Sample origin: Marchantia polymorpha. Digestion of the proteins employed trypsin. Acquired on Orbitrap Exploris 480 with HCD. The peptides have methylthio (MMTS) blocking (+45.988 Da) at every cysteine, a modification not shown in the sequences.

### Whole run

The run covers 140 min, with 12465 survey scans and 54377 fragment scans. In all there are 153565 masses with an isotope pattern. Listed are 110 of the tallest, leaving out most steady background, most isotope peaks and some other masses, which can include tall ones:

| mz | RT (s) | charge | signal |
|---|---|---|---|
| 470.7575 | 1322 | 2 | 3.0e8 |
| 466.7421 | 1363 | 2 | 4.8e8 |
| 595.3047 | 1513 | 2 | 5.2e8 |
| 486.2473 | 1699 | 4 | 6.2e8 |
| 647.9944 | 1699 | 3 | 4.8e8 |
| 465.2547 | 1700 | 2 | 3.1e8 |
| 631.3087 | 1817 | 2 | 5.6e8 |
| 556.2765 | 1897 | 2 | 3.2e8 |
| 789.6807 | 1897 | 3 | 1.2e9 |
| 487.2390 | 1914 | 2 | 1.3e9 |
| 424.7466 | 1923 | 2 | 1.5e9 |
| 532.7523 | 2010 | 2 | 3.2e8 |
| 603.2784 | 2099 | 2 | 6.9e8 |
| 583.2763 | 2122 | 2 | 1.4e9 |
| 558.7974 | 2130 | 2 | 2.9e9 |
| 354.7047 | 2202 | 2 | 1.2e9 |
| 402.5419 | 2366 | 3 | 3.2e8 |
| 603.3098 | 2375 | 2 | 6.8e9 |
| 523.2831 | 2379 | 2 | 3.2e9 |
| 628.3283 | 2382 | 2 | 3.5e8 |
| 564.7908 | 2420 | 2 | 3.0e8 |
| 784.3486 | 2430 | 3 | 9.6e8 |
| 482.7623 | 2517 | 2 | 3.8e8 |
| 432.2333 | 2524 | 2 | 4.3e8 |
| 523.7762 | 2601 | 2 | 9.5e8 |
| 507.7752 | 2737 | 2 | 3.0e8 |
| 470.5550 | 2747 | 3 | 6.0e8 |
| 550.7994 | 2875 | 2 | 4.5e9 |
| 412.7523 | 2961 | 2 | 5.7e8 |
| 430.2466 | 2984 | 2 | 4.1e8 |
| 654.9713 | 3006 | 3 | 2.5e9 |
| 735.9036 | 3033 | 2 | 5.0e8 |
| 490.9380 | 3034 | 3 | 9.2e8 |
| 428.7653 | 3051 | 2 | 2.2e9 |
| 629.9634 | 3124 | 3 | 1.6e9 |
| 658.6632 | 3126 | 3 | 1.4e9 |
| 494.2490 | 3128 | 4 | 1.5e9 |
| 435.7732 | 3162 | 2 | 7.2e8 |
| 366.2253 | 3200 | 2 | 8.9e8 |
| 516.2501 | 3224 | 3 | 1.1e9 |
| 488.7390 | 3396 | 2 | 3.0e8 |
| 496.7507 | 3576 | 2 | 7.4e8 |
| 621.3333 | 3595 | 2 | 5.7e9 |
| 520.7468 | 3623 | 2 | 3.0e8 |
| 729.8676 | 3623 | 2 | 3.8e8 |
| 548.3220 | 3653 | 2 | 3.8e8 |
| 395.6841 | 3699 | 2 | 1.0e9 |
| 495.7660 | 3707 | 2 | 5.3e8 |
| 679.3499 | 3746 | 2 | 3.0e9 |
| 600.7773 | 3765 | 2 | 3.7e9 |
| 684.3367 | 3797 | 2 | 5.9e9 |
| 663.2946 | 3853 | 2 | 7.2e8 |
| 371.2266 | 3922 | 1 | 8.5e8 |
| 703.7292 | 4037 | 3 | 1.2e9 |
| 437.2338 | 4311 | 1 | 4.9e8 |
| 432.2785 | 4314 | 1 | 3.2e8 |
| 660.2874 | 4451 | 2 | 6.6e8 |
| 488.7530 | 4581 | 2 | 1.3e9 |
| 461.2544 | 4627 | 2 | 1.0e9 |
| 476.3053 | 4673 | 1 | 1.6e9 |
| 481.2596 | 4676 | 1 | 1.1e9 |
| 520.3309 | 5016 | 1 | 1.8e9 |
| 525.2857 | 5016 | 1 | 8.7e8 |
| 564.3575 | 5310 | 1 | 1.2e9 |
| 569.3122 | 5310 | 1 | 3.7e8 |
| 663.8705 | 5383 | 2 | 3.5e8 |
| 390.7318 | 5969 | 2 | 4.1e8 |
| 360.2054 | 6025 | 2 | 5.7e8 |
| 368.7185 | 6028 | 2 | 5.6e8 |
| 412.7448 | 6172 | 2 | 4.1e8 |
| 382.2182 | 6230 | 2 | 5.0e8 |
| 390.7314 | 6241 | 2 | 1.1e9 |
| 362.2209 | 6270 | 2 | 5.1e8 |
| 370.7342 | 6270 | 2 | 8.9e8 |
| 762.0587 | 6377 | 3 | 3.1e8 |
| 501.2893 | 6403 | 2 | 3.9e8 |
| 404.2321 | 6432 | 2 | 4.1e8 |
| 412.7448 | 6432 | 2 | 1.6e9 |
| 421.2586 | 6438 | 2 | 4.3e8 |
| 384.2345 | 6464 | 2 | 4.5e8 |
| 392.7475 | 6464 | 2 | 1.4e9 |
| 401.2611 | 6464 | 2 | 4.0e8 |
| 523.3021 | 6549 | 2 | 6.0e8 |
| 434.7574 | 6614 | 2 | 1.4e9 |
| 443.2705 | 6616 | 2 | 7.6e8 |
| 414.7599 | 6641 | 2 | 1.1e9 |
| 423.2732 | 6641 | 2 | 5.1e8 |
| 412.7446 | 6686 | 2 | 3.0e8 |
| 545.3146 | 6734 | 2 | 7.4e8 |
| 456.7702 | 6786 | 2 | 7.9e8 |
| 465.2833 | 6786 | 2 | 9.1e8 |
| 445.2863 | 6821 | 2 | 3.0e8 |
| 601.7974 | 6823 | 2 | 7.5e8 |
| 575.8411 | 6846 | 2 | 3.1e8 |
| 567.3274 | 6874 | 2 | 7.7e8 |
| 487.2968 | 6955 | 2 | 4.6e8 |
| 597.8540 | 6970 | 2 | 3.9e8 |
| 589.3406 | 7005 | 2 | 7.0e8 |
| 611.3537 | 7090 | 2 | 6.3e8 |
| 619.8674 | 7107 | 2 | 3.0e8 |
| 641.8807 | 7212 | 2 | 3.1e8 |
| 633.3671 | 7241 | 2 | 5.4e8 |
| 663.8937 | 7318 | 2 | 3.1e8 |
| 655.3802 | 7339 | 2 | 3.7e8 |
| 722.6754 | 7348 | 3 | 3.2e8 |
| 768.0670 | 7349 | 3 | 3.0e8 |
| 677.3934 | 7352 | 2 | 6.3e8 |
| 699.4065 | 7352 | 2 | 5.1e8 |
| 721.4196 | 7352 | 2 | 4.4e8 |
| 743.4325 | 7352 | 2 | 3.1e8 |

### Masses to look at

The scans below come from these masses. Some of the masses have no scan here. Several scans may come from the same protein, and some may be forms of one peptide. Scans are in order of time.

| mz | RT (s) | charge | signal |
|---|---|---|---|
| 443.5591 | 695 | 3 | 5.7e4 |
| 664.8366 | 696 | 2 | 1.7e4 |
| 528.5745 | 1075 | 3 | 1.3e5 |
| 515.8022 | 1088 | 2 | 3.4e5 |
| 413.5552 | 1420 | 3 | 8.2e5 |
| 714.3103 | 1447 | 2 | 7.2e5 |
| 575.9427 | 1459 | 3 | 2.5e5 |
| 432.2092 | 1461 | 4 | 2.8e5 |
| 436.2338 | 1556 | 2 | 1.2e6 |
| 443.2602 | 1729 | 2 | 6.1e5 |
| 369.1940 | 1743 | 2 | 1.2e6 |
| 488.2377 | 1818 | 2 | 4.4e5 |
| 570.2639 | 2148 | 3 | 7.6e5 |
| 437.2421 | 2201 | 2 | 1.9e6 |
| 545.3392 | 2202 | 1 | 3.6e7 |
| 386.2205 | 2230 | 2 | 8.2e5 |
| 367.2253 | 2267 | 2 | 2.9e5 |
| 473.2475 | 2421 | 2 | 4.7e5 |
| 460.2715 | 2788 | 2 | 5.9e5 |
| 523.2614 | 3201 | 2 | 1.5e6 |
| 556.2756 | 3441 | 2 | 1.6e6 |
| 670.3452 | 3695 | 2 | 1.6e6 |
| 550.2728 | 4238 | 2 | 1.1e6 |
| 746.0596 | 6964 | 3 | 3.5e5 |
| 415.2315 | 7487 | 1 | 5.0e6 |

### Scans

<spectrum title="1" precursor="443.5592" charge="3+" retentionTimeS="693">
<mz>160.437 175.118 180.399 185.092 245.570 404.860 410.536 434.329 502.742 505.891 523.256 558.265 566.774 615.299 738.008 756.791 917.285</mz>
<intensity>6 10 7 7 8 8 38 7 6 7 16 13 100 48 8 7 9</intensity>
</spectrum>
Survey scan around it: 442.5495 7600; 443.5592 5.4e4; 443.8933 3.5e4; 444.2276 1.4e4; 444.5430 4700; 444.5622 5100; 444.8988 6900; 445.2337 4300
Annotation: [(566.774, "y10^2"), (615.299, "y11^2"), (410.536, "y11^3"), (523.256, "y9^2"), (558.265, "y10-NH3^2"), (175.118, "y1"), (185.092, "internal PS")]
Peptide: VPSNNSSSRPQR
Estimated confidence: 90%
Source protein: J domain-containing protein (AXG93_3825s1200, A0A176W839)

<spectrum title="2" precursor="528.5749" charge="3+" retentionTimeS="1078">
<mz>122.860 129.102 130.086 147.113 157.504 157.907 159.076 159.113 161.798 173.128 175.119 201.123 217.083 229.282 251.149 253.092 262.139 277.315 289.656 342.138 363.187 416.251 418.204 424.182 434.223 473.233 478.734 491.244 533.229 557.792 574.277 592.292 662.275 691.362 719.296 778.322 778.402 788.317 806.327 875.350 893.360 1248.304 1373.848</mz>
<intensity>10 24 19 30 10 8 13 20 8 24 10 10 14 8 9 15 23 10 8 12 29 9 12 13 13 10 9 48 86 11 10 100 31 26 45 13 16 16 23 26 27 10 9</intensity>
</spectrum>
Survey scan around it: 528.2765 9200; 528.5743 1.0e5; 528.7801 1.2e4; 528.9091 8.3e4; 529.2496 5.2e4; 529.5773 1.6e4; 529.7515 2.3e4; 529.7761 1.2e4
Annotation: [(592.292, "y6"), (533.229, "b5"), (491.244, "y5"), (719.296, "b7"), (662.275, "b6"), (147.113, "y1"), (363.187, "y3"), (893.360, "b9"), (691.362, "y7"), (875.350, "b9-H2O"), (129.102, "y1-H2O"), (173.128, "internal VT-CO"), (806.327, "b8"), (262.139, "y2"), (130.086, "y1-NH3"), (788.317, "b8-H2O"), (217.083, "internal TD"), (434.223, "y4"), (159.076, "internal TG"), (418.204, "b4"), (201.123, "internal VT"), (473.233, "y5-H2O")]
Peptide: RSSSDEGSSVTGATDK
Estimated confidence: 99%
Source protein: Auxin transport protein BIG (AXG93_4324s1370, A0A176VZX8)

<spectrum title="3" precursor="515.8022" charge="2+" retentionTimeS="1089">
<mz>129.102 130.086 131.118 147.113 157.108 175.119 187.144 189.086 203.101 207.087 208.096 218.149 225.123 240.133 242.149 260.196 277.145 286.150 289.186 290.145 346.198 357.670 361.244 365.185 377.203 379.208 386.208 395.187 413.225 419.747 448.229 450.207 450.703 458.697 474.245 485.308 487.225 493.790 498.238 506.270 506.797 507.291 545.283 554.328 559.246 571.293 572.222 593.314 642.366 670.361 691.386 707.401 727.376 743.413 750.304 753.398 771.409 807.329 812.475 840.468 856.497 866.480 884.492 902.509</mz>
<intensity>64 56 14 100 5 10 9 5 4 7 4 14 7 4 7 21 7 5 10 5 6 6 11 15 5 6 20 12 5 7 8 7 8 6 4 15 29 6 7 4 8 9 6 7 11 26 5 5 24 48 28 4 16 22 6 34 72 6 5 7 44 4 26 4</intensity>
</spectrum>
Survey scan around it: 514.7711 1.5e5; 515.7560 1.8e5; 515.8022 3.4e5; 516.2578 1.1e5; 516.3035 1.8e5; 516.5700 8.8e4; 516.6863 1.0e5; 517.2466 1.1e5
Annotation: [(147.113, "y1"), (771.409, "b7"), (129.102, "y1-H2O"), (130.086, "y1-NH3"), (670.361, "b6"), (856.497, "a8"), (753.398, "b7-H2O"), (571.293, "b5"), (884.492, "b8"), (642.366, "a6"), (743.413, "a7"), (260.196, "y2"), (386.208, "b7^2"), (361.244, "y3"), (507.291, "prec-NH3^2"), (506.797, "prec-H2O^2"), (277.145, "b5-H2O^2"), (377.203, "b7-H2O^2"), (413.225, "b3"), (286.150, "b5^2"), (866.480, "b8-H2O")]
Peptide: RQQTGVTIK
Estimated confidence: 98%
Source protein: Profilin (MARPO_0013s0121, A0A2R6XIL1)

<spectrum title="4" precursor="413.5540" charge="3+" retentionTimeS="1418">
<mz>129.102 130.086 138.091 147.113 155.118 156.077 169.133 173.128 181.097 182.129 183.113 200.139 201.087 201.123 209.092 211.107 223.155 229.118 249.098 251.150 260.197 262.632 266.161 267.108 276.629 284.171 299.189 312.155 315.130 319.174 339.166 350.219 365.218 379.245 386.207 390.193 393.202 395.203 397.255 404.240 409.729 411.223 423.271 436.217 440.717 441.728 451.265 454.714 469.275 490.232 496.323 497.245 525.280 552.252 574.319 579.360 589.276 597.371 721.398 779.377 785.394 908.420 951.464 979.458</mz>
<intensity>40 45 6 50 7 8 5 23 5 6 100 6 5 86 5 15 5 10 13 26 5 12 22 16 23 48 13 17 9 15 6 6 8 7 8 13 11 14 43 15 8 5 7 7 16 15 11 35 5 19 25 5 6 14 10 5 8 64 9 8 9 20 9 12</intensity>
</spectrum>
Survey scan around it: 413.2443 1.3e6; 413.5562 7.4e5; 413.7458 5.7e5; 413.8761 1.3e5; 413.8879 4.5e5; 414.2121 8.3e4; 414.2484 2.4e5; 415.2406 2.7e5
Annotation: [(147.113, "y1"), (130.086, "y1-NH3"), (129.102, "y1-H2O"), (454.714, "b8^2"), (276.629, "b4^2"), (908.420, "b8"), (490.232, "b9^2"), (552.252, "b4"), (390.193, "b7^2"), (979.458, "b9"), (574.319, "y6"), (951.464, "a9"), (315.130, "internal GGEA"), (779.377, "b7"), (260.197, "y2")]
Peptide: HREEIGGEAIK
Estimated confidence: 98%
Source protein: threonine--tRNA ligase (Mp_1g23020, A0AAF6ATB1)

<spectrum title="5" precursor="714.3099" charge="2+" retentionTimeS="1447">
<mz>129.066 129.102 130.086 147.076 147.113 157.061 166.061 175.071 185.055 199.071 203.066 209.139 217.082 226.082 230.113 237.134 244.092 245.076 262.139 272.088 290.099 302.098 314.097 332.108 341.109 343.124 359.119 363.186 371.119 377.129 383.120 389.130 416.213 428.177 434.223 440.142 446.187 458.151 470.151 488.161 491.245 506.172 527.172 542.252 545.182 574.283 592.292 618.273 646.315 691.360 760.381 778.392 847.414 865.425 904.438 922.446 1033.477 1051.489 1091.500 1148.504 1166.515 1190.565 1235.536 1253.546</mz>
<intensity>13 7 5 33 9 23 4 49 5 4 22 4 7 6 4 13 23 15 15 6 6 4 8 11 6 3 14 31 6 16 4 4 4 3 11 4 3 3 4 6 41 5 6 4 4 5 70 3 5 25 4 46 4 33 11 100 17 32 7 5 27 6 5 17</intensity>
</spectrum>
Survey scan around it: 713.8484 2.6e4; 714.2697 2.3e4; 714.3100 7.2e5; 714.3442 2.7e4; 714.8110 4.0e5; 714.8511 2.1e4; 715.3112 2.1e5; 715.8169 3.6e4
Against scan 2, the neutral mass is about 156.10 Da lighter. Shared peaks include scan 2's y1, y2, y3, y4, y5, y6 and y7. Moved by the same mass: scan 2's b5 to 377.129 (b4 here), b6 to 506.172 (b5 here).
Annotation: [(922.446, "y10"), (592.292, "y6"), (175.071, "b2"), (778.392, "y8"), (491.245, "y5"), (865.425, "y9"), (147.076, "a2"), (1051.489, "y11"), (363.186, "y3"), (1166.515, "y12"), (691.360, "y7"), (244.092, "b3-H2O"), (157.061, "b2-H2O"), (203.066, "internal SD"), (1033.477, "y11-H2O"), (1253.546, "y13"), (377.129, "b4"), (262.139, "y2"), (245.076, "internal DE"), (359.119, "b4-H2O"), (129.066, "internal GA"), (434.223, "y4"), (904.438, "y10-H2O"), (332.108, "internal SDE"), (147.113, "y1"), (314.097, "internal SDE-H2O"), (217.082, "internal TD"), (129.102, "y1-H2O"), (488.161, "b5-H2O"), (290.099, "internal SSD"), (272.088, "internal SSD-H2O"), (185.055, "internal SD-H2O"), (574.283, "y6-H2O"), (506.172, "b5"), (1235.536, "y13-H2O"), (130.086, "y1-NH3"), (1148.504, "y12-H2O"), (230.113, "internal TGA"), (199.071, "internal TD-H2O"), (302.098, "internal DEG"), (760.381, "y8-H2O"), (847.414, "y9-H2O"), (416.213, "y4-H2O"), (389.130, "internal SDEG"), (545.182, "b6-H2O"), (618.273, "y13-H2O^2")]
Peptide: SSSDEGSSVTGATDK
Estimated confidence: 99%
Source protein: Auxin transport protein BIG (AXG93_4324s1370, A0A176VZX8)

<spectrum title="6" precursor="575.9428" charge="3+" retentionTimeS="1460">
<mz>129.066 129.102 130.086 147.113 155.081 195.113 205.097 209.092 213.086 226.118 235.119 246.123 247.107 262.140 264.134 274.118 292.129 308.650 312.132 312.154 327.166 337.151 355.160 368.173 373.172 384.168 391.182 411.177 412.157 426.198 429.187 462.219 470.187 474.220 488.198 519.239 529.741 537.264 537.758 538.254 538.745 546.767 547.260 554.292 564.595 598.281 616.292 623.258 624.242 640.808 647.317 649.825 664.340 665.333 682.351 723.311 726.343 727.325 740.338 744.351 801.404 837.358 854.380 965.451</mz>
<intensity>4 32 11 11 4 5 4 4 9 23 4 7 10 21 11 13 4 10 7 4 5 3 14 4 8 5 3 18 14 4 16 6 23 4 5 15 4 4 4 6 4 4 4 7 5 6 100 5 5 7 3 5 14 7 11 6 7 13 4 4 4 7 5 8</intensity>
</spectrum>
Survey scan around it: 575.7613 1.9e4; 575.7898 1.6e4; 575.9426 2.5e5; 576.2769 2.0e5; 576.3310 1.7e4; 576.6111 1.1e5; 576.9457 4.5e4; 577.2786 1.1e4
Annotation: [(616.292, "y6"), (129.102, "y1-H2O"), (226.118, "internal QP"), (470.187, "internal PGAED"), (262.140, "y2"), (411.177, "b3-H2O"), (429.187, "b3"), (519.239, "y5"), (355.160, "internal PGAE"), (412.157, "b3-NH3"), (727.325, "y7-NH3"), (274.118, "b2-H2O"), (264.134, "a2"), (130.086, "y1-NH3"), (147.113, "y1"), (682.351, "internal PDVNKQ"), (308.650, "y6^2"), (213.086, "internal PD"), (373.172, "y3-H2O"), (965.451, "b8-NH3"), (312.132, "b5-H2O^2"), (554.292, "internal PDVNK"), (837.358, "b7-NH3"), (640.808, "y12-NH3^2"), (726.343, "y7-H2O"), (462.219, "y4"), (598.281, "y6-H2O"), (723.311, "b6-NH3"), (624.242, "b5-NH3"), (623.258, "b5-H2O"), (854.380, "b7"), (292.129, "b2"), (312.154, "internal PDV"), (740.338, "b6"), (744.351, "y7"), (155.081, "internal PG"), (547.260, "b9-NH3^2"), (546.767, "b9-H2O^2"), (235.119, "internal HP"), (426.198, "internal PDVN"), (129.066, "internal GA"), (391.182, "y3")]
Peptide: QYHPDVNKQPGAEDK
Estimated confidence: 99%
Source protein: J domain-containing protein (AXG93_3825s1200, A0A176W839)

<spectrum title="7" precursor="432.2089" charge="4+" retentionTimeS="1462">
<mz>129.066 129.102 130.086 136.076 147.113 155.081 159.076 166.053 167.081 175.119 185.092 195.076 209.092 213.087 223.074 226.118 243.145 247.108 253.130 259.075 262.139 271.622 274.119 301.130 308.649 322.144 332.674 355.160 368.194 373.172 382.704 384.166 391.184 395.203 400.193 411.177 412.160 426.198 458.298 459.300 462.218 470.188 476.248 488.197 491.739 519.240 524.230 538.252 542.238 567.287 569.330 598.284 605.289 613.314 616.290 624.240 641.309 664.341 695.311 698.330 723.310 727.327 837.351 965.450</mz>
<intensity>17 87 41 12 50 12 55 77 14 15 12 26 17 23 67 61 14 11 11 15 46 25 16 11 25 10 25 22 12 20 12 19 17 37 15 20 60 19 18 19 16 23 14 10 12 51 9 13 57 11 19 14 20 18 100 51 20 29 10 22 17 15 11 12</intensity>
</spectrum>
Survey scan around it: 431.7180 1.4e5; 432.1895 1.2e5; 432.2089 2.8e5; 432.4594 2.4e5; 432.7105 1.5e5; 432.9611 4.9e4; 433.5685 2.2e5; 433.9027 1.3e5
The same neutral mass as scan 6, in a different charge state and at about the same time. Shared peaks include scan 6's y1, y2, y3, y4, y5, y6 and y6^2.
Annotation: [(616.290, "y6"), (129.102, "y1-H2O"), (226.118, "internal PGA"), (412.160, "b3-NH3"), (519.240, "y5"), (624.240, "b5-NH3"), (147.113, "y1"), (262.139, "y2"), (130.086, "y1-NH3"), (308.649, "y6^2"), (470.188, "internal PGAED"), (355.160, "internal PGAE"), (411.177, "b3-H2O"), (373.172, "y3-H2O"), (426.198, "internal PDVN"), (391.184, "y3"), (723.310, "b6-NH3"), (274.119, "b2-H2O"), (462.218, "y4"), (727.327, "y7-NH3"), (400.193, "y14^4"), (598.284, "y6-H2O"), (965.450, "b8-NH3"), (136.076, "immonium Y"), (491.739, "b8^2"), (837.351, "b7-NH3")]
Peptide: QYHPDVNKQPGAEDK
Estimated confidence: 99%
Source protein: J domain-containing protein (AXG93_3825s1200, A0A176W839)

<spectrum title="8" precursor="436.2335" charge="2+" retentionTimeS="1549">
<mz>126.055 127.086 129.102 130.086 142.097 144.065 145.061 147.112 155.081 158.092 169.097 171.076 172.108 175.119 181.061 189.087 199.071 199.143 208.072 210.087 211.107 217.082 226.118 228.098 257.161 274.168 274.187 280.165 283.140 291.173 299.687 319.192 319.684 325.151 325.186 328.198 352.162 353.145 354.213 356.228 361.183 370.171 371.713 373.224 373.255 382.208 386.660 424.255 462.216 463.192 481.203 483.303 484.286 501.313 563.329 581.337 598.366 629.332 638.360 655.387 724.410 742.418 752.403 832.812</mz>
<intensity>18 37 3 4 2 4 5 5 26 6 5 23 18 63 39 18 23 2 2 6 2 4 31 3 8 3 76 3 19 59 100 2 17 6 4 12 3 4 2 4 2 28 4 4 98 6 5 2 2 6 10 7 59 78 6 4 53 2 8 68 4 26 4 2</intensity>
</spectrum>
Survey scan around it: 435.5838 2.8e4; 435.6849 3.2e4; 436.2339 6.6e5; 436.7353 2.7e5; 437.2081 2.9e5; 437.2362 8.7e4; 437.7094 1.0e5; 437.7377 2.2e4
Annotation: [(299.687, "y5^2"), (373.255, "y3"), (501.313, "y4"), (274.187, "y2"), (655.387, "y6"), (175.119, "y1"), (291.173, "y5-NH3^2"), (484.286, "y4-NH3"), (598.366, "y5"), (127.086, "internal GP-CO"), (226.118, "internal PQ"), (370.171, "internal SGPQ"), (742.418, "y7"), (155.081, "internal GP"), (199.071, "b2-H2O"), (283.140, "internal GPQ"), (189.087, "a2"), (319.684, "y6-NH3^2"), (328.198, "y6^2"), (481.203, "b5-H2O"), (257.161, "y2-NH3"), (638.360, "y6-NH3"), (483.303, "y4-H2O"), (382.208, "internal GPQV"), (158.092, "y1-NH3"), (145.061, "internal SG"), (325.186, "internal PQV"), (724.410, "y7-H2O"), (356.228, "y3-NH3"), (581.337, "y5-NH3"), (371.713, "y7^2"), (217.082, "b2"), (353.145, "b4-H2O"), (424.255, "internal PQVV"), (199.143, "internal VV")]
Peptide: ESGPQVVR
Estimated confidence: 99%
Source protein: phosphoenolpyruvate carboxykinase (ATP) (AXG93_3791s1110, A0A176WQ52)

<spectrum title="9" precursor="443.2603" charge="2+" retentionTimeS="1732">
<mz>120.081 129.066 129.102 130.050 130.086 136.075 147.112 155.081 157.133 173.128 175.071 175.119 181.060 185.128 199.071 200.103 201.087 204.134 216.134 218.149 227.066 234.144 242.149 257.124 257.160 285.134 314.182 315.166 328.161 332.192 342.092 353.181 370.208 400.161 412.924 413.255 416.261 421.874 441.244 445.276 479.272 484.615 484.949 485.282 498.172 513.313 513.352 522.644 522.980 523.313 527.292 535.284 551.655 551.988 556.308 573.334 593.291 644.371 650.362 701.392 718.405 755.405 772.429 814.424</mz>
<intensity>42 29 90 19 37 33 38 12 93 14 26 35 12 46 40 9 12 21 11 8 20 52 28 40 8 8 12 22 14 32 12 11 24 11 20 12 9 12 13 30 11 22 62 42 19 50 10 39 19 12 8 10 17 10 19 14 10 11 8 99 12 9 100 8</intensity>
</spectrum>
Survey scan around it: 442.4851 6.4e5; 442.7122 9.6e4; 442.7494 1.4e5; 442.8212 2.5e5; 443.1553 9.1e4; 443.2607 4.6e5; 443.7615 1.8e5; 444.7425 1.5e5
Annotation: [(772.429, "y8"), (701.392, "y7"), (157.133, "a2"), (129.102, "y1-H2O"), (185.128, "b2"), (257.124, "internal GAQ"), (147.112, "y1"), (130.086, "y1-NH3"), (332.192, "y3"), (445.276, "y4"), (242.149, "b3"), (370.208, "internal QLQ"), (315.166, "y3-NH3"), (204.134, "y2"), (556.308, "y5-NH3"), (573.334, "y5"), (328.161, "internal AGAQ"), (441.244, "b5"), (314.182, "y3-H2O"), (644.371, "y6"), (200.103, "internal AGA"), (755.405, "y8-NH3")]
Peptide: IAGAQLQGK
Estimated confidence: 99%
Source protein: BPL/LPL catalytic domain-containing protein (AXG93_1962s1570, A0A176WDN0)

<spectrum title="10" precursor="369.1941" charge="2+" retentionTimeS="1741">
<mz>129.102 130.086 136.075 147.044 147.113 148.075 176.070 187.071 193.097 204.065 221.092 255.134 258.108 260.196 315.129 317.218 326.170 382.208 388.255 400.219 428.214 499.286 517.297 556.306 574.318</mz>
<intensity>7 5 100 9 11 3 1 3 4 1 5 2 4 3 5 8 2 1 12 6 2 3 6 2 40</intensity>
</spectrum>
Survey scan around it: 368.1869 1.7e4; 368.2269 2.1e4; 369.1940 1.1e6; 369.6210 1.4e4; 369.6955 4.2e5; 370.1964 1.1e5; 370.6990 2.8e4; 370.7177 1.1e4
Annotation: [(136.075, "immonium Y"), (574.318, "y6"), (388.255, "y4"), (147.113, "y1"), (317.218, "y3"), (129.102, "y1-H2O"), (517.297, "y5"), (221.092, "b2"), (315.129, "internal GEAG"), (130.086, "y1-NH3"), (193.097, "a2"), (258.108, "internal GEA"), (260.196, "y2"), (187.071, "internal GE"), (499.286, "y5-H2O"), (556.306, "y6-H2O")]
Peptide: YGEAGLK
Estimated confidence: 99%
Source protein: a variant or close relative of J domain-containing protein (AXG93_3825s1200, A0A176W839)

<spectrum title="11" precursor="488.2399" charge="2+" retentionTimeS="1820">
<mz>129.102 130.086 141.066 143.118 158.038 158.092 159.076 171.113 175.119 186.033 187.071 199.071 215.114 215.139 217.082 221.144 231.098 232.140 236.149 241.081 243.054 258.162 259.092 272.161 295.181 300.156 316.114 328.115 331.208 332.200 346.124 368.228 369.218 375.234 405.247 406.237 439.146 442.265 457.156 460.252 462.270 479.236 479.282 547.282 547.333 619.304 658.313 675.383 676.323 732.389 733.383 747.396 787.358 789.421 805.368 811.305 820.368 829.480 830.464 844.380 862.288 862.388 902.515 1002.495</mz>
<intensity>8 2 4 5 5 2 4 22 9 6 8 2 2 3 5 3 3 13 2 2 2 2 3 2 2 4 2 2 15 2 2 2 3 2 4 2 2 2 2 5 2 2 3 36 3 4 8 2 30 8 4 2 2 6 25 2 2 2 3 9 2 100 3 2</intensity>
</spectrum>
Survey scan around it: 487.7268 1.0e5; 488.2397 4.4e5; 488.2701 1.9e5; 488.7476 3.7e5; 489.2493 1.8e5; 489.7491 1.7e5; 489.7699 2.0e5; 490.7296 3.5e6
Annotation: [(862.388, "y8"), (547.282, "y5"), (676.323, "y6"), (805.368, "y7"), (171.113, "b2"), (331.208, "y3"), (232.140, "y2"), (175.119, "y1"), (844.380, "y8-H2O"), (187.071, "internal GE"), (658.313, "y6-H2O"), (460.252, "y4"), (217.082, "internal ES"), (143.118, "a2"), (159.076, "internal GE-CO"), (300.156, "b3"), (259.092, "internal EE"), (231.098, "internal EE-CO"), (241.081, "internal EE-H2O"), (158.092, "y1-NH3"), (316.114, "internal GEE"), (787.358, "y7-H2O"), (328.115, "internal EES-H2O"), (215.114, "y2-NH3"), (479.236, "prec-H2O^2"), (199.071, "internal ES-H2O"), (272.161, "a3"), (346.124, "internal EES")]
Peptide: IGEESEVGR
Estimated confidence: 99%
Source protein: mannose-6-phosphate isomerase (AXG93_3932s1190, A0A176VKC0)

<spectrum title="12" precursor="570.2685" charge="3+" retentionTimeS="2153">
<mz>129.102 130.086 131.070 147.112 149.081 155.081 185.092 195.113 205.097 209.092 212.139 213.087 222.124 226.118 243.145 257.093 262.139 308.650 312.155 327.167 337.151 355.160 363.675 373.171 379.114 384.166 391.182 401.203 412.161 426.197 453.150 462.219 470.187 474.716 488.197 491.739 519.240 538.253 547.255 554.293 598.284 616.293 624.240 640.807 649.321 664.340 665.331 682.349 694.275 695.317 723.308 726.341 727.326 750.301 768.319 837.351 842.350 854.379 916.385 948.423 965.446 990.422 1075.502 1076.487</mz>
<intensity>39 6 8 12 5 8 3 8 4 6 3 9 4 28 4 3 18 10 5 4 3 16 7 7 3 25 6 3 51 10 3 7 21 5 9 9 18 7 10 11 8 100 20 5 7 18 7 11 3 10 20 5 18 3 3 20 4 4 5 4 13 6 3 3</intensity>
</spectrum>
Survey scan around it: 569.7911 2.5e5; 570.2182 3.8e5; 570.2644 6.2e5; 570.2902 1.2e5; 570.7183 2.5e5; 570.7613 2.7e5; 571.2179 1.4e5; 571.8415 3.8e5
Against scan 7, the neutral mass is about 17.02 Da lighter. The peaks in common include scan 7's y1, y2, y3, y4, y5, y6 and y6^2.
Annotation: [(616.293, "y6"), (412.161, "b3"), (129.102, "y1-H2O"), (226.118, "internal QP"), (384.166, "a3"), (470.187, "internal PGAED"), (624.240, "b5"), (723.308, "b6"), (837.351, "b7"), (727.326, "y7-NH3"), (519.240, "y5"), (262.139, "y2"), (355.160, "internal PGAE"), (965.446, "b8"), (147.112, "y1"), (682.349, "internal PDVNKQ"), (554.293, "internal PDVNK"), (308.650, "y6^2"), (547.255, "b9^2"), (695.317, "a6"), (426.197, "internal PDVN"), (213.087, "internal PD"), (598.284, "y6-H2O"), (155.081, "internal PG"), (538.253, "b9-H2O^2"), (649.321, "y12^2"), (363.675, "y7-H2O^2"), (373.171, "y3-H2O"), (462.219, "y4"), (130.086, "y1-NH3"), (391.182, "y3"), (640.807, "y12-NH3^2"), (312.155, "internal PDV"), (474.716, "b8-NH3^2"), (726.341, "y7-H2O"), (948.423, "b8-NH3"), (243.145, "internal NK"), (1075.502, "b9-H2O"), (185.092, "internal PD-CO"), (1076.487, "b9-NH3"), (257.093, "b2-H2O")]
Peptide: [Gln->pyro-Glu]-QYHPDVNKQPGAEDK
Estimated confidence: 99%
Source protein: J domain-containing protein (AXG93_3825s1200, A0A176W839)

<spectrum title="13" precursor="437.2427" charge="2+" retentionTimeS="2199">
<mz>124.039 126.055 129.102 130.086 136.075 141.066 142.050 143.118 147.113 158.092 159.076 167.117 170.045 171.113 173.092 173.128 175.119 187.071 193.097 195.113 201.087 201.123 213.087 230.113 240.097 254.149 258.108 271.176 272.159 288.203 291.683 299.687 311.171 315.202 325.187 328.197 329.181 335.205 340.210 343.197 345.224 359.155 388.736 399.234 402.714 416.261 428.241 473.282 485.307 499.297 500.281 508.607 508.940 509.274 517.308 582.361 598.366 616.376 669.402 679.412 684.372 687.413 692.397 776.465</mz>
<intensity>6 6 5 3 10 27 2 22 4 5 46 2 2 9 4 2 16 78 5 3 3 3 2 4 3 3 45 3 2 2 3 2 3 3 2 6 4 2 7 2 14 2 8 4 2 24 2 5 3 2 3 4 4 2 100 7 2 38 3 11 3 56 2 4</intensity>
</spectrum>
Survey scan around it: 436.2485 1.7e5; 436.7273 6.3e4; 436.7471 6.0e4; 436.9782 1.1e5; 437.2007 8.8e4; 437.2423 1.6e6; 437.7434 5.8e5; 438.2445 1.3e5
Annotation: [(517.308, "y5"), (187.071, "b2"), (687.413, "y7"), (159.076, "a2"), (258.108, "b3"), (616.376, "y6"), (416.261, "y4"), (143.118, "internal AV-CO"), (175.119, "y1"), (345.224, "y3"), (171.113, "internal AV"), (328.197, "y3-NH3"), (158.092, "y1-NH3"), (329.181, "internal VTAG"), (230.113, "a3"), (399.234, "y4-NH3"), (173.092, "internal TA"), (254.149, "internal AVT-H2O"), (500.281, "y5-NH3"), (201.123, "internal VT"), (201.087, "internal EA"), (669.402, "y7-H2O"), (240.097, "b3-H2O"), (271.176, "y2-NH3"), (499.297, "y5-H2O"), (299.687, "y6-H2O^2"), (272.159, "internal AVT"), (428.241, "prec-H2O^2"), (335.205, "y7-H2O^2"), (598.366, "y6-H2O"), (343.197, "internal AVTA"), (173.128, "internal VT-CO"), (288.203, "y2")]
Peptide: GEAVTAGLR
Estimated confidence: 99%
Source protein: C-CAP/cofactor C-like domain-containing protein (AXG93_613s1030, A0A176VNS2)

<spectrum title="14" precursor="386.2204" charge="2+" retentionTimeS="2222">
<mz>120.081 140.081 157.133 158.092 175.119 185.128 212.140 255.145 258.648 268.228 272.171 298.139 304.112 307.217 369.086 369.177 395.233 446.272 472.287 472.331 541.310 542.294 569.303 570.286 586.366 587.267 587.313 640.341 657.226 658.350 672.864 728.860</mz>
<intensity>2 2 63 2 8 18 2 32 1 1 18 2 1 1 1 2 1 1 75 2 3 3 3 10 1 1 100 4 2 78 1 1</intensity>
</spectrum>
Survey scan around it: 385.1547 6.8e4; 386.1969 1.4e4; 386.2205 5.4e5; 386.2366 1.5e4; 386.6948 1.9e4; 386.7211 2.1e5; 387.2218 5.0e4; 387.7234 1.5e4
Annotation: [(587.313, "y5"), (658.350, "y6"), (157.133, "a2"), (255.145, "y2-NH3"), (272.171, "y2"), (185.128, "b2"), (570.286, "y5-NH3"), (175.119, "y1"), (640.341, "y6-H2O"), (569.303, "y5-H2O"), (158.092, "y1-NH3"), (369.177, "b4-H2O")]
Peptide: LASDIPR
Estimated confidence: 65%
Runners-up: LADSIPR, probability 5%
These differ by one swap of neighbours.
Source protein: Uncharacterized protein (AXG93_1276s1100, A0A176WI66), if the peptide is right

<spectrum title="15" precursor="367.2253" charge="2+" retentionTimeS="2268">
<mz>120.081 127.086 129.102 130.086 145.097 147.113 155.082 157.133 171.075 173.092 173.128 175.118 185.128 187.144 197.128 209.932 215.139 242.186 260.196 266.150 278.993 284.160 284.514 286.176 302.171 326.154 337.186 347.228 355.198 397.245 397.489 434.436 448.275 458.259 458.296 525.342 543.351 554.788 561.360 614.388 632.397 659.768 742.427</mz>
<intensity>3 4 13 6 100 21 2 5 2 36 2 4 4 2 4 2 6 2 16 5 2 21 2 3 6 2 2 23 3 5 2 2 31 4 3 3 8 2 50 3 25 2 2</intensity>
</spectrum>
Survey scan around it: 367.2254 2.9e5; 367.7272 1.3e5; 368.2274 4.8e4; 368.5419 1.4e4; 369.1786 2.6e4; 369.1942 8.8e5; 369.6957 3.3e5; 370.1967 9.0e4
Annotation: [(145.097, "a2"), (561.360, "y5"), (173.092, "b2"), (448.275, "y4"), (632.397, "y6"), (347.228, "y3"), (147.113, "y1"), (284.160, "internal LTS-H2O"), (260.196, "y2"), (129.102, "y1-H2O"), (543.351, "y5-H2O"), (302.171, "internal LTS"), (130.086, "y1-NH3"), (215.139, "internal LT"), (157.133, "internal AL-CO"), (185.128, "internal AL"), (197.128, "internal LT-H2O"), (614.388, "y6-H2O"), (286.176, "b3"), (187.144, "internal LT-CO"), (242.186, "y2-H2O"), (155.082, "b2-H2O")]
Peptide: TALTSLK
Estimated confidence: 99%
Source protein: non-specific serine/threonine protein kinase (AXG93_1712s1300, A0A176W0C2)

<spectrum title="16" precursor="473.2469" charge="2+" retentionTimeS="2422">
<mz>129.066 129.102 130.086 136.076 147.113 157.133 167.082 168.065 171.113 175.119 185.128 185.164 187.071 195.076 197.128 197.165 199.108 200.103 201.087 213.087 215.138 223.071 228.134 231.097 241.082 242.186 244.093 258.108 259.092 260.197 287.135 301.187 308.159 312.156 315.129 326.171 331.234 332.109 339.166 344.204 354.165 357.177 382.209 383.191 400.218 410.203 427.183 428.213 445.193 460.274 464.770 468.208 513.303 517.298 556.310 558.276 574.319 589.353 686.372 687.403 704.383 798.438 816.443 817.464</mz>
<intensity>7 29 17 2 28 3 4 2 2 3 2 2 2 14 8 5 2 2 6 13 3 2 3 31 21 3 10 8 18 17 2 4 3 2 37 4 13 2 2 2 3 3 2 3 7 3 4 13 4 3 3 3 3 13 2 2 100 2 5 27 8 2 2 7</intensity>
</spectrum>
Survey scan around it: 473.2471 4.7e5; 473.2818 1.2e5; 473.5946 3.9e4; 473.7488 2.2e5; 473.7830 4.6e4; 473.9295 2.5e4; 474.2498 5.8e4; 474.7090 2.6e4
Relative to scan 4, the neutral mass is about 293.16 Da lighter. The peaks in common include that scan's y1, y2 and y6. Shifted by that mass: scan 4's b4 to 259.092 (b2 here).
Annotation: [(574.319, "y6"), (315.129, "internal GGEA"), (231.097, "a2"), (129.102, "y1-H2O"), (147.113, "y1"), (687.403, "y7"), (241.082, "b2-H2O"), (259.092, "b2"), (130.086, "y1-NH3"), (260.197, "y2"), (517.298, "y5"), (331.234, "y3"), (244.093, "internal GGE"), (258.108, "internal GEA"), (201.087, "internal EA"), (157.133, "internal AI-CO"), (357.177, "internal EIGG"), (460.274, "y4"), (354.165, "b3-H2O"), (468.208, "b5-H2O"), (228.134, "internal IGG"), (171.113, "internal IG"), (187.071, "internal GE"), (798.438, "y8-H2O"), (816.443, "y8"), (185.128, "internal AI"), (344.204, "y7^2"), (556.310, "y6-H2O")]
Peptide: EEIGGEAIK
Estimated confidence: 99%
Source protein: threonine--tRNA ligase (Mp_1g23020, A0AAF6ATB1)
Apparently also in the isolation window: KIDESLIK, 2+, precursor 473.28. Ions: b2 242.186, y5 589.353, b6 686.372, y6 704.383, y7 817.464

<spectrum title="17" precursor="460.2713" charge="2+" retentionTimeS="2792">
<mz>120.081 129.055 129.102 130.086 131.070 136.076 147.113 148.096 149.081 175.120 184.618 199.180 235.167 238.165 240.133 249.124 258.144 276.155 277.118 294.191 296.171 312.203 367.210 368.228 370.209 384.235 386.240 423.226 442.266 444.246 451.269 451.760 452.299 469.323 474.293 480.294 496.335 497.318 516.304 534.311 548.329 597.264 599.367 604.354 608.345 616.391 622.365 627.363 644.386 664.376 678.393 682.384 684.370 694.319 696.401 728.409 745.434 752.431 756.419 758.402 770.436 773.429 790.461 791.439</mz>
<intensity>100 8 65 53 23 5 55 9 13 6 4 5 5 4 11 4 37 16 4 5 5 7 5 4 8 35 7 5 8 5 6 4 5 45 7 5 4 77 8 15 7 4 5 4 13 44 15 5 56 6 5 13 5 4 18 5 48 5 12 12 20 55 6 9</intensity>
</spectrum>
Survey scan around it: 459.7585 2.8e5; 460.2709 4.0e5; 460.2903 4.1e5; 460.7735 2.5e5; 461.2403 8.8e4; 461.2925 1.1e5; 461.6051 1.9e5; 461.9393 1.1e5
Annotation: [(120.081, "immonium F"), (497.318, "b4"), (129.102, "y1-H2O"), (644.386, "b5"), (147.113, "y1"), (773.429, "b6"), (130.086, "y1-NH3"), (745.434, "a6"), (469.323, "a4"), (616.391, "a5"), (258.144, "y2-H2O"), (384.235, "b3"), (276.155, "y2"), (451.269, "prec-H2O^2"), (423.226, "y3"), (367.210, "b3-NH3"), (480.294, "b4-NH3"), (627.363, "b5-NH3"), (277.118, "internal FE"), (451.760, "prec-NH3^2"), (249.124, "internal FE-CO")]
Peptide: RINIFEK
Estimated confidence: 98%
Source protein: threonine--tRNA ligase (Mp_1g23020, A0AAF6ATB1)

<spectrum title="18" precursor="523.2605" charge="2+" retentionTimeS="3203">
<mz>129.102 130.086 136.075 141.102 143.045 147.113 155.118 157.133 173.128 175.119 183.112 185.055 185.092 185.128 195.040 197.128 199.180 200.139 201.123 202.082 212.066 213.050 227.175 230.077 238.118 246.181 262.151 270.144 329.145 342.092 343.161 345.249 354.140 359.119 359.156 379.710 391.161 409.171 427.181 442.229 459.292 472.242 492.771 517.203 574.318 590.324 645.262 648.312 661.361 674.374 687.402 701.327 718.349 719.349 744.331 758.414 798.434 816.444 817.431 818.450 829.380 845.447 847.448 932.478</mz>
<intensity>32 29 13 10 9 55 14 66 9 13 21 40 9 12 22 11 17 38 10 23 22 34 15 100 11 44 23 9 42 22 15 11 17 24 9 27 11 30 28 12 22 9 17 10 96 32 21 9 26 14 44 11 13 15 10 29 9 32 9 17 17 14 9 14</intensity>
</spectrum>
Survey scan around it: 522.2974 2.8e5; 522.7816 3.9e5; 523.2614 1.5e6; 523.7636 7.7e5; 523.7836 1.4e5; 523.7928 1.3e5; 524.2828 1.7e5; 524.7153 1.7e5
Annotation: [(230.077, "b2"), (574.318, "y5"), (147.113, "y1"), (246.181, "y2"), (687.402, "y6"), (329.145, "internal DNV"), (213.050, "b2-NH3"), (129.102, "y1-H2O"), (816.444, "y7"), (130.086, "y1-NH3"), (359.119, "b3"), (202.082, "a2"), (342.092, "b3-NH3"), (459.292, "y4"), (212.066, "b2-H2O"), (343.161, "internal IDN"), (442.229, "internal IDNV"), (345.249, "y3"), (798.434, "y7-H2O")]
Peptide: DNEIDNVVK
Estimated confidence: 99%
Source protein: Profilin (MARPO_0013s0121, A0A2R6XIL1)

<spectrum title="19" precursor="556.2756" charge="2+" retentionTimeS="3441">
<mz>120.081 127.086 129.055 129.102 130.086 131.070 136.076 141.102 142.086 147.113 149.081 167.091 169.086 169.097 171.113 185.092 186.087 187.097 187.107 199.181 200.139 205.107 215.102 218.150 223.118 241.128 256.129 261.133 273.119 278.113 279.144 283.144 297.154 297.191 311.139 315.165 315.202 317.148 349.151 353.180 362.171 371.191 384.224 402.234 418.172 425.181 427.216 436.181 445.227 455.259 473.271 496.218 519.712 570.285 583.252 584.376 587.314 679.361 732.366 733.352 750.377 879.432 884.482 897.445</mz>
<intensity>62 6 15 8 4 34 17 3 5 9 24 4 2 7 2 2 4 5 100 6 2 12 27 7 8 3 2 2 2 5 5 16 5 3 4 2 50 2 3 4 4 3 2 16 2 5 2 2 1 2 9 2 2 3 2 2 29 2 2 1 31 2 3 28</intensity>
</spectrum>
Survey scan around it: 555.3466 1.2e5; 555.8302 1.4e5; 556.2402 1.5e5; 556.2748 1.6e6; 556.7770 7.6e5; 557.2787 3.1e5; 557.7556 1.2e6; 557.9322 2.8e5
Annotation: [(187.107, "a2"), (120.081, "immonium F"), (315.202, "y3"), (750.377, "y7"), (587.314, "y6"), (897.445, "y8"), (215.102, "b2"), (136.076, "immonium Y"), (283.144, "internal FY-CO"), (402.234, "y4"), (147.113, "y1"), (473.271, "y5"), (129.102, "y1-H2O"), (169.097, "internal PA"), (218.150, "y2"), (278.113, "internal YN"), (425.181, "internal FYN"), (362.171, "b3"), (130.086, "y1-NH3"), (311.139, "internal FY"), (186.087, "internal NA"), (297.191, "y3-H2O"), (570.285, "y6-NH3"), (349.151, "internal YNA"), (141.102, "internal PA-CO"), (455.259, "y5-H2O"), (256.129, "internal ASP"), (879.432, "y8-H2O"), (496.218, "internal FYNA"), (732.366, "y7-H2O"), (436.181, "internal YNAS"), (200.139, "y2-H2O"), (384.224, "y4-H2O"), (273.119, "internal NAS"), (185.092, "internal SP"), (733.352, "y7-NH3")]
Peptide: DVFYNASPAK
Estimated confidence: 99%
Source protein: AB hydrolase-1 domain-containing protein (AXG93_939s1410, A0A176VMU5)

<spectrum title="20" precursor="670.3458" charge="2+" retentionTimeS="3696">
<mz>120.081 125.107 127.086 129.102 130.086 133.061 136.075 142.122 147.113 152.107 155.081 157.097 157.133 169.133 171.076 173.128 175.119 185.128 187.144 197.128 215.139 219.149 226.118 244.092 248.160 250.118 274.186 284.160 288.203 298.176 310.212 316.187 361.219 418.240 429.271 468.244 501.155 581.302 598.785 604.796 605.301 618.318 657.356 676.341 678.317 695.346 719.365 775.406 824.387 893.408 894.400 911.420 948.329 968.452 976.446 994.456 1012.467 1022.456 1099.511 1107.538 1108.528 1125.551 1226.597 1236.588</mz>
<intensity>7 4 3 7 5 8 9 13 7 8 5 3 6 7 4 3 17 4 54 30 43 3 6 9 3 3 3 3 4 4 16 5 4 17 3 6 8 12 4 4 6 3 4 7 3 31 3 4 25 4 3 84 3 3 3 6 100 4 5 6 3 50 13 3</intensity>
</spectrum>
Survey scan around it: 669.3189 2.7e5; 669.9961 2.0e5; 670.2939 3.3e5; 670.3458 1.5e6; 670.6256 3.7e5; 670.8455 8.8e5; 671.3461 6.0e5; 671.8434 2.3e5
Annotation: [(1012.467, "y9"), (911.420, "y8"), (187.144, "a2"), (1125.551, "y10"), (215.139, "b2"), (695.346, "y6"), (197.128, "b2-H2O"), (824.387, "y7"), (175.119, "y1"), (418.240, "y4"), (310.212, "b3-H2O"), (1226.597, "y11"), (581.302, "y5"), (244.092, "internal EN"), (136.075, "immonium Y"), (1107.538, "y10-H2O"), (994.456, "y9-H2O"), (605.301, "y11-H2O^2 13C"), (316.187, "internal TLT"), (893.408, "y8-H2O"), (604.796, "y11-H2O^2"), (298.176, "internal TLT-H2O"), (361.219, "y3"), (429.271, "b4"), (894.400, "y8-NH3"), (678.317, "y6-NH3"), (1108.528, "y10-NH3"), (274.186, "y2")]
Peptide: LTLTSENYGSVR
Estimated confidence: 99%
Source protein: AB hydrolase-1 domain-containing protein (AXG93_939s1410, A0A176VMU5)

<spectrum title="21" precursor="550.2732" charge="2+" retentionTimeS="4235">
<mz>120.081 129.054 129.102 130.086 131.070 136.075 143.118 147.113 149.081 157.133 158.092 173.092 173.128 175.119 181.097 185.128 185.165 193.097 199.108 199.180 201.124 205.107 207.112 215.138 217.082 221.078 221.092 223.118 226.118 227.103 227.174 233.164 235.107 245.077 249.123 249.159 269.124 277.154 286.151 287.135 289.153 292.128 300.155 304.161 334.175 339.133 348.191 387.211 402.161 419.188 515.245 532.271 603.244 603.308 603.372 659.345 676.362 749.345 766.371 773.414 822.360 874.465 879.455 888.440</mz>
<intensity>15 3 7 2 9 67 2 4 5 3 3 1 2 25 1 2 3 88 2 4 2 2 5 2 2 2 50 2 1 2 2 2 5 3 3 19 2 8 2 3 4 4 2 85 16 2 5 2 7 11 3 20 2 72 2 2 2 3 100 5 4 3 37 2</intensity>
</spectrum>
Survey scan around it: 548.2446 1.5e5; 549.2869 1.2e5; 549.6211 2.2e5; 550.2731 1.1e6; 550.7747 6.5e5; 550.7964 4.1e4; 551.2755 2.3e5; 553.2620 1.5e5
Annotation: [(766.371, "y6"), (193.097, "a2"), (304.161, "y2"), (603.308, "y5"), (136.075, "immonium Y"), (221.092, "b2"), (879.455, "y7"), (175.119, "y1"), (532.271, "y4"), (249.159, "internal YL-CO"), (334.175, "b3"), (419.188, "y3"), (277.154, "internal YL"), (402.161, "y3-NH3"), (235.107, "internal YA"), (348.191, "internal LYA"), (207.112, "internal YA-CO"), (158.092, "y1-NH3"), (287.135, "y2-NH3"), (157.133, "internal AI-CO"), (245.077, "internal DE"), (515.245, "y4-NH3"), (749.345, "y6-NH3"), (300.155, "internal AID"), (217.082, "internal DE-CO"), (286.151, "y2-H2O"), (185.128, "internal AI")]
Peptide: GYLYAIDER
Estimated confidence: 99%
Source protein: BPL/LPL catalytic domain-containing protein (AXG93_1962s1570, A0A176WDN0)

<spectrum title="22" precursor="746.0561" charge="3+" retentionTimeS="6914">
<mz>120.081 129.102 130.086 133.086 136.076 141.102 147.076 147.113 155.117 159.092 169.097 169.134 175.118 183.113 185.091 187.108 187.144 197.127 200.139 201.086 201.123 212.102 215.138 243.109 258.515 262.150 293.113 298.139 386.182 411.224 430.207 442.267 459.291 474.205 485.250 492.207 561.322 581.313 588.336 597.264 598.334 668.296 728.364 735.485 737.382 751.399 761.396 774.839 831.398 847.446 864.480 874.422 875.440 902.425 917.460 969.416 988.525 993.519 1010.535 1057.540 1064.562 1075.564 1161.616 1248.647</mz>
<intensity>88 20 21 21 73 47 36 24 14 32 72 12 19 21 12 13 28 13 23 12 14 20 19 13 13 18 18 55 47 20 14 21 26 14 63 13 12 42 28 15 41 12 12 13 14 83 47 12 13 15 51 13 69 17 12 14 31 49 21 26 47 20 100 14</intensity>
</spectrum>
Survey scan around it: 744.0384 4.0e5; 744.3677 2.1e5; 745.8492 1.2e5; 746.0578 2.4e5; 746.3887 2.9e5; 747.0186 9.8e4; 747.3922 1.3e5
Annotation: [(1161.616, "y10"), (120.081, "immonium F"), (751.399, "y6"), (136.076, "immonium Y"), (169.097, "internal PA"), (875.440, "b7"), (485.250, "b4"), (298.139, "internal PAE"), (864.480, "y7"), (993.519, "y8"), (141.102, "internal PA-CO"), (386.182, "b3"), (761.396, "b6"), (1064.562, "y9"), (581.313, "y10^2"), (598.334, "b5"), (988.525, "b8"), (588.336, "y5"), (459.291, "y4"), (1057.540, "b9-H2O"), (147.113, "y1"), (442.267, "y4-NH3"), (183.113, "internal LS-H2O"), (130.086, "y1-NH3"), (129.102, "y1-H2O"), (411.224, "internal PAEL"), (1075.564, "b9"), (293.113, "internal YE"), (847.446, "a7"), (201.123, "internal LS"), (1248.647, "y11"), (492.207, "internal YEQA"), (185.091, "internal SP"), (201.086, "internal AE")]
Peptide: FTHVLYNLSPAELYEQALK
Estimated confidence: 99%
Source protein: phosphoenolpyruvate carboxykinase (ATP) (AXG93_3791s1110, A0A176WQ52)

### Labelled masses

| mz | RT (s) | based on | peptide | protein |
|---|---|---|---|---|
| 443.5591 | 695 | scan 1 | VPSNNSSSRPQR | J domain-containing protein (A0A176W839) |
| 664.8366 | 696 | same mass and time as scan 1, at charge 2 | VPSNNSSSRPQR | J domain-containing protein (A0A176W839) |
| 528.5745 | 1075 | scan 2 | RSSSDEGSSVTGATDK | Auxin transport protein BIG (A0A176VZX8) |
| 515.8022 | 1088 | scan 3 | RQQTGVTIK | Profilin (A0A2R6XIL1) |
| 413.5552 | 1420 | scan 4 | HREEIGGEAIK | threonine--tRNA ligase (A0AAF6ATB1) |
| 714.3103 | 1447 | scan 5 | SSSDEGSSVTGATDK | Auxin transport protein BIG (A0A176VZX8) |
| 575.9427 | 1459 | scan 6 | QYHPDVNKQPGAEDK | J domain-containing protein (A0A176W839) |
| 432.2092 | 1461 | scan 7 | QYHPDVNKQPGAEDK | J domain-containing protein (A0A176W839) |
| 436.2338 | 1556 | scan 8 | ESGPQVVR | phosphoenolpyruvate carboxykinase (ATP) (A0A176WQ52) |
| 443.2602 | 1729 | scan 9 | IAGAQLQGK | BPL/LPL catalytic domain-containing protein (A0A176WDN0) |
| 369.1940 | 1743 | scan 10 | YGEAGLK | a variant or close relative of J domain-containing protein (A0A176W839) |
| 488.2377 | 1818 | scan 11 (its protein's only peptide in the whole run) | IGEESEVGR | mannose-6-phosphate isomerase (A0A176VKC0) (rests on one peptide) |
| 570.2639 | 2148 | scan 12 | [Gln->pyro-Glu]-QYHPDVNKQPGAEDK | J domain-containing protein (A0A176W839) |
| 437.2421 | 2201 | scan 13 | GEAVTAGLR | C-CAP/cofactor C-like domain-containing protein (A0A176VNS2) |
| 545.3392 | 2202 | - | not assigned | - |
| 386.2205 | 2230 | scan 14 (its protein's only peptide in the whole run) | LASDIPR (uncertain) | Uncharacterized protein (A0A176WI66), if the peptide is right (rests on one peptide) |
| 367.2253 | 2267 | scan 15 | TALTSLK | non-specific serine/threonine protein kinase (A0A176W0C2) |
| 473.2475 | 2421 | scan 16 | EEIGGEAIK | threonine--tRNA ligase (A0AAF6ATB1) |
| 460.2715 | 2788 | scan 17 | RINIFEK | threonine--tRNA ligase (A0AAF6ATB1) |
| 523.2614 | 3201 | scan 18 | DNEIDNVVK | Profilin (A0A2R6XIL1) |
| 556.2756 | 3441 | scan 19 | DVFYNASPAK | AB hydrolase-1 domain-containing protein (A0A176VMU5) |
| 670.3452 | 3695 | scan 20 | LTLTSENYGSVR | AB hydrolase-1 domain-containing protein (A0A176VMU5) |
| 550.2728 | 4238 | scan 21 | GYLYAIDER | BPL/LPL catalytic domain-containing protein (A0A176WDN0) |
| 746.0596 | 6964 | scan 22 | FTHVLYNLSPAELYEQALK | phosphoenolpyruvate carboxykinase (ATP) (A0A176WQ52) |
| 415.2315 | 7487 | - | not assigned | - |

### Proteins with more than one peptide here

- Scans 1, 6, 7, 10 and 12: 3 peptides of J domain-containing protein (AXG93_3825s1200, A0A176W839) or of its close relatives.
- Scans 2 and 5: 2 peptides of Auxin transport protein BIG (AXG93_4324s1370, A0A176VZX8). These scans cover residues 3249-3264 of its 5254 residues.
- Scans 3 and 18: 2 peptides of Profilin (MARPO_0013s0121, A0A2R6XIL1). These scans cover residues 45-53 and 88-96 of its 132 residues.
- Scans 4, 16 and 17: 3 peptides of threonine--tRNA ligase (Mp_1g23020, A0AAF6ATB1). These scans cover residues 65-71 and 79-89 of its 722 residues.
- Scans 8 and 22: 2 peptides of phosphoenolpyruvate carboxykinase (ATP) (AXG93_3791s1110, A0A176WQ52). These scans cover residues 94-101 and 135-153 of its 598 residues.
- Scans 9 and 21: 2 peptides of BPL/LPL catalytic domain-containing protein (AXG93_1962s1570, A0A176WDN0). These scans cover residues 245-253 and 441-449 of its 475 residues.
- Scans 19 and 20: 2 peptides of AB hydrolase-1 domain-containing protein (AXG93_939s1410, A0A176VMU5). These scans cover residues 273-282 and 303-314 of its 375 residues.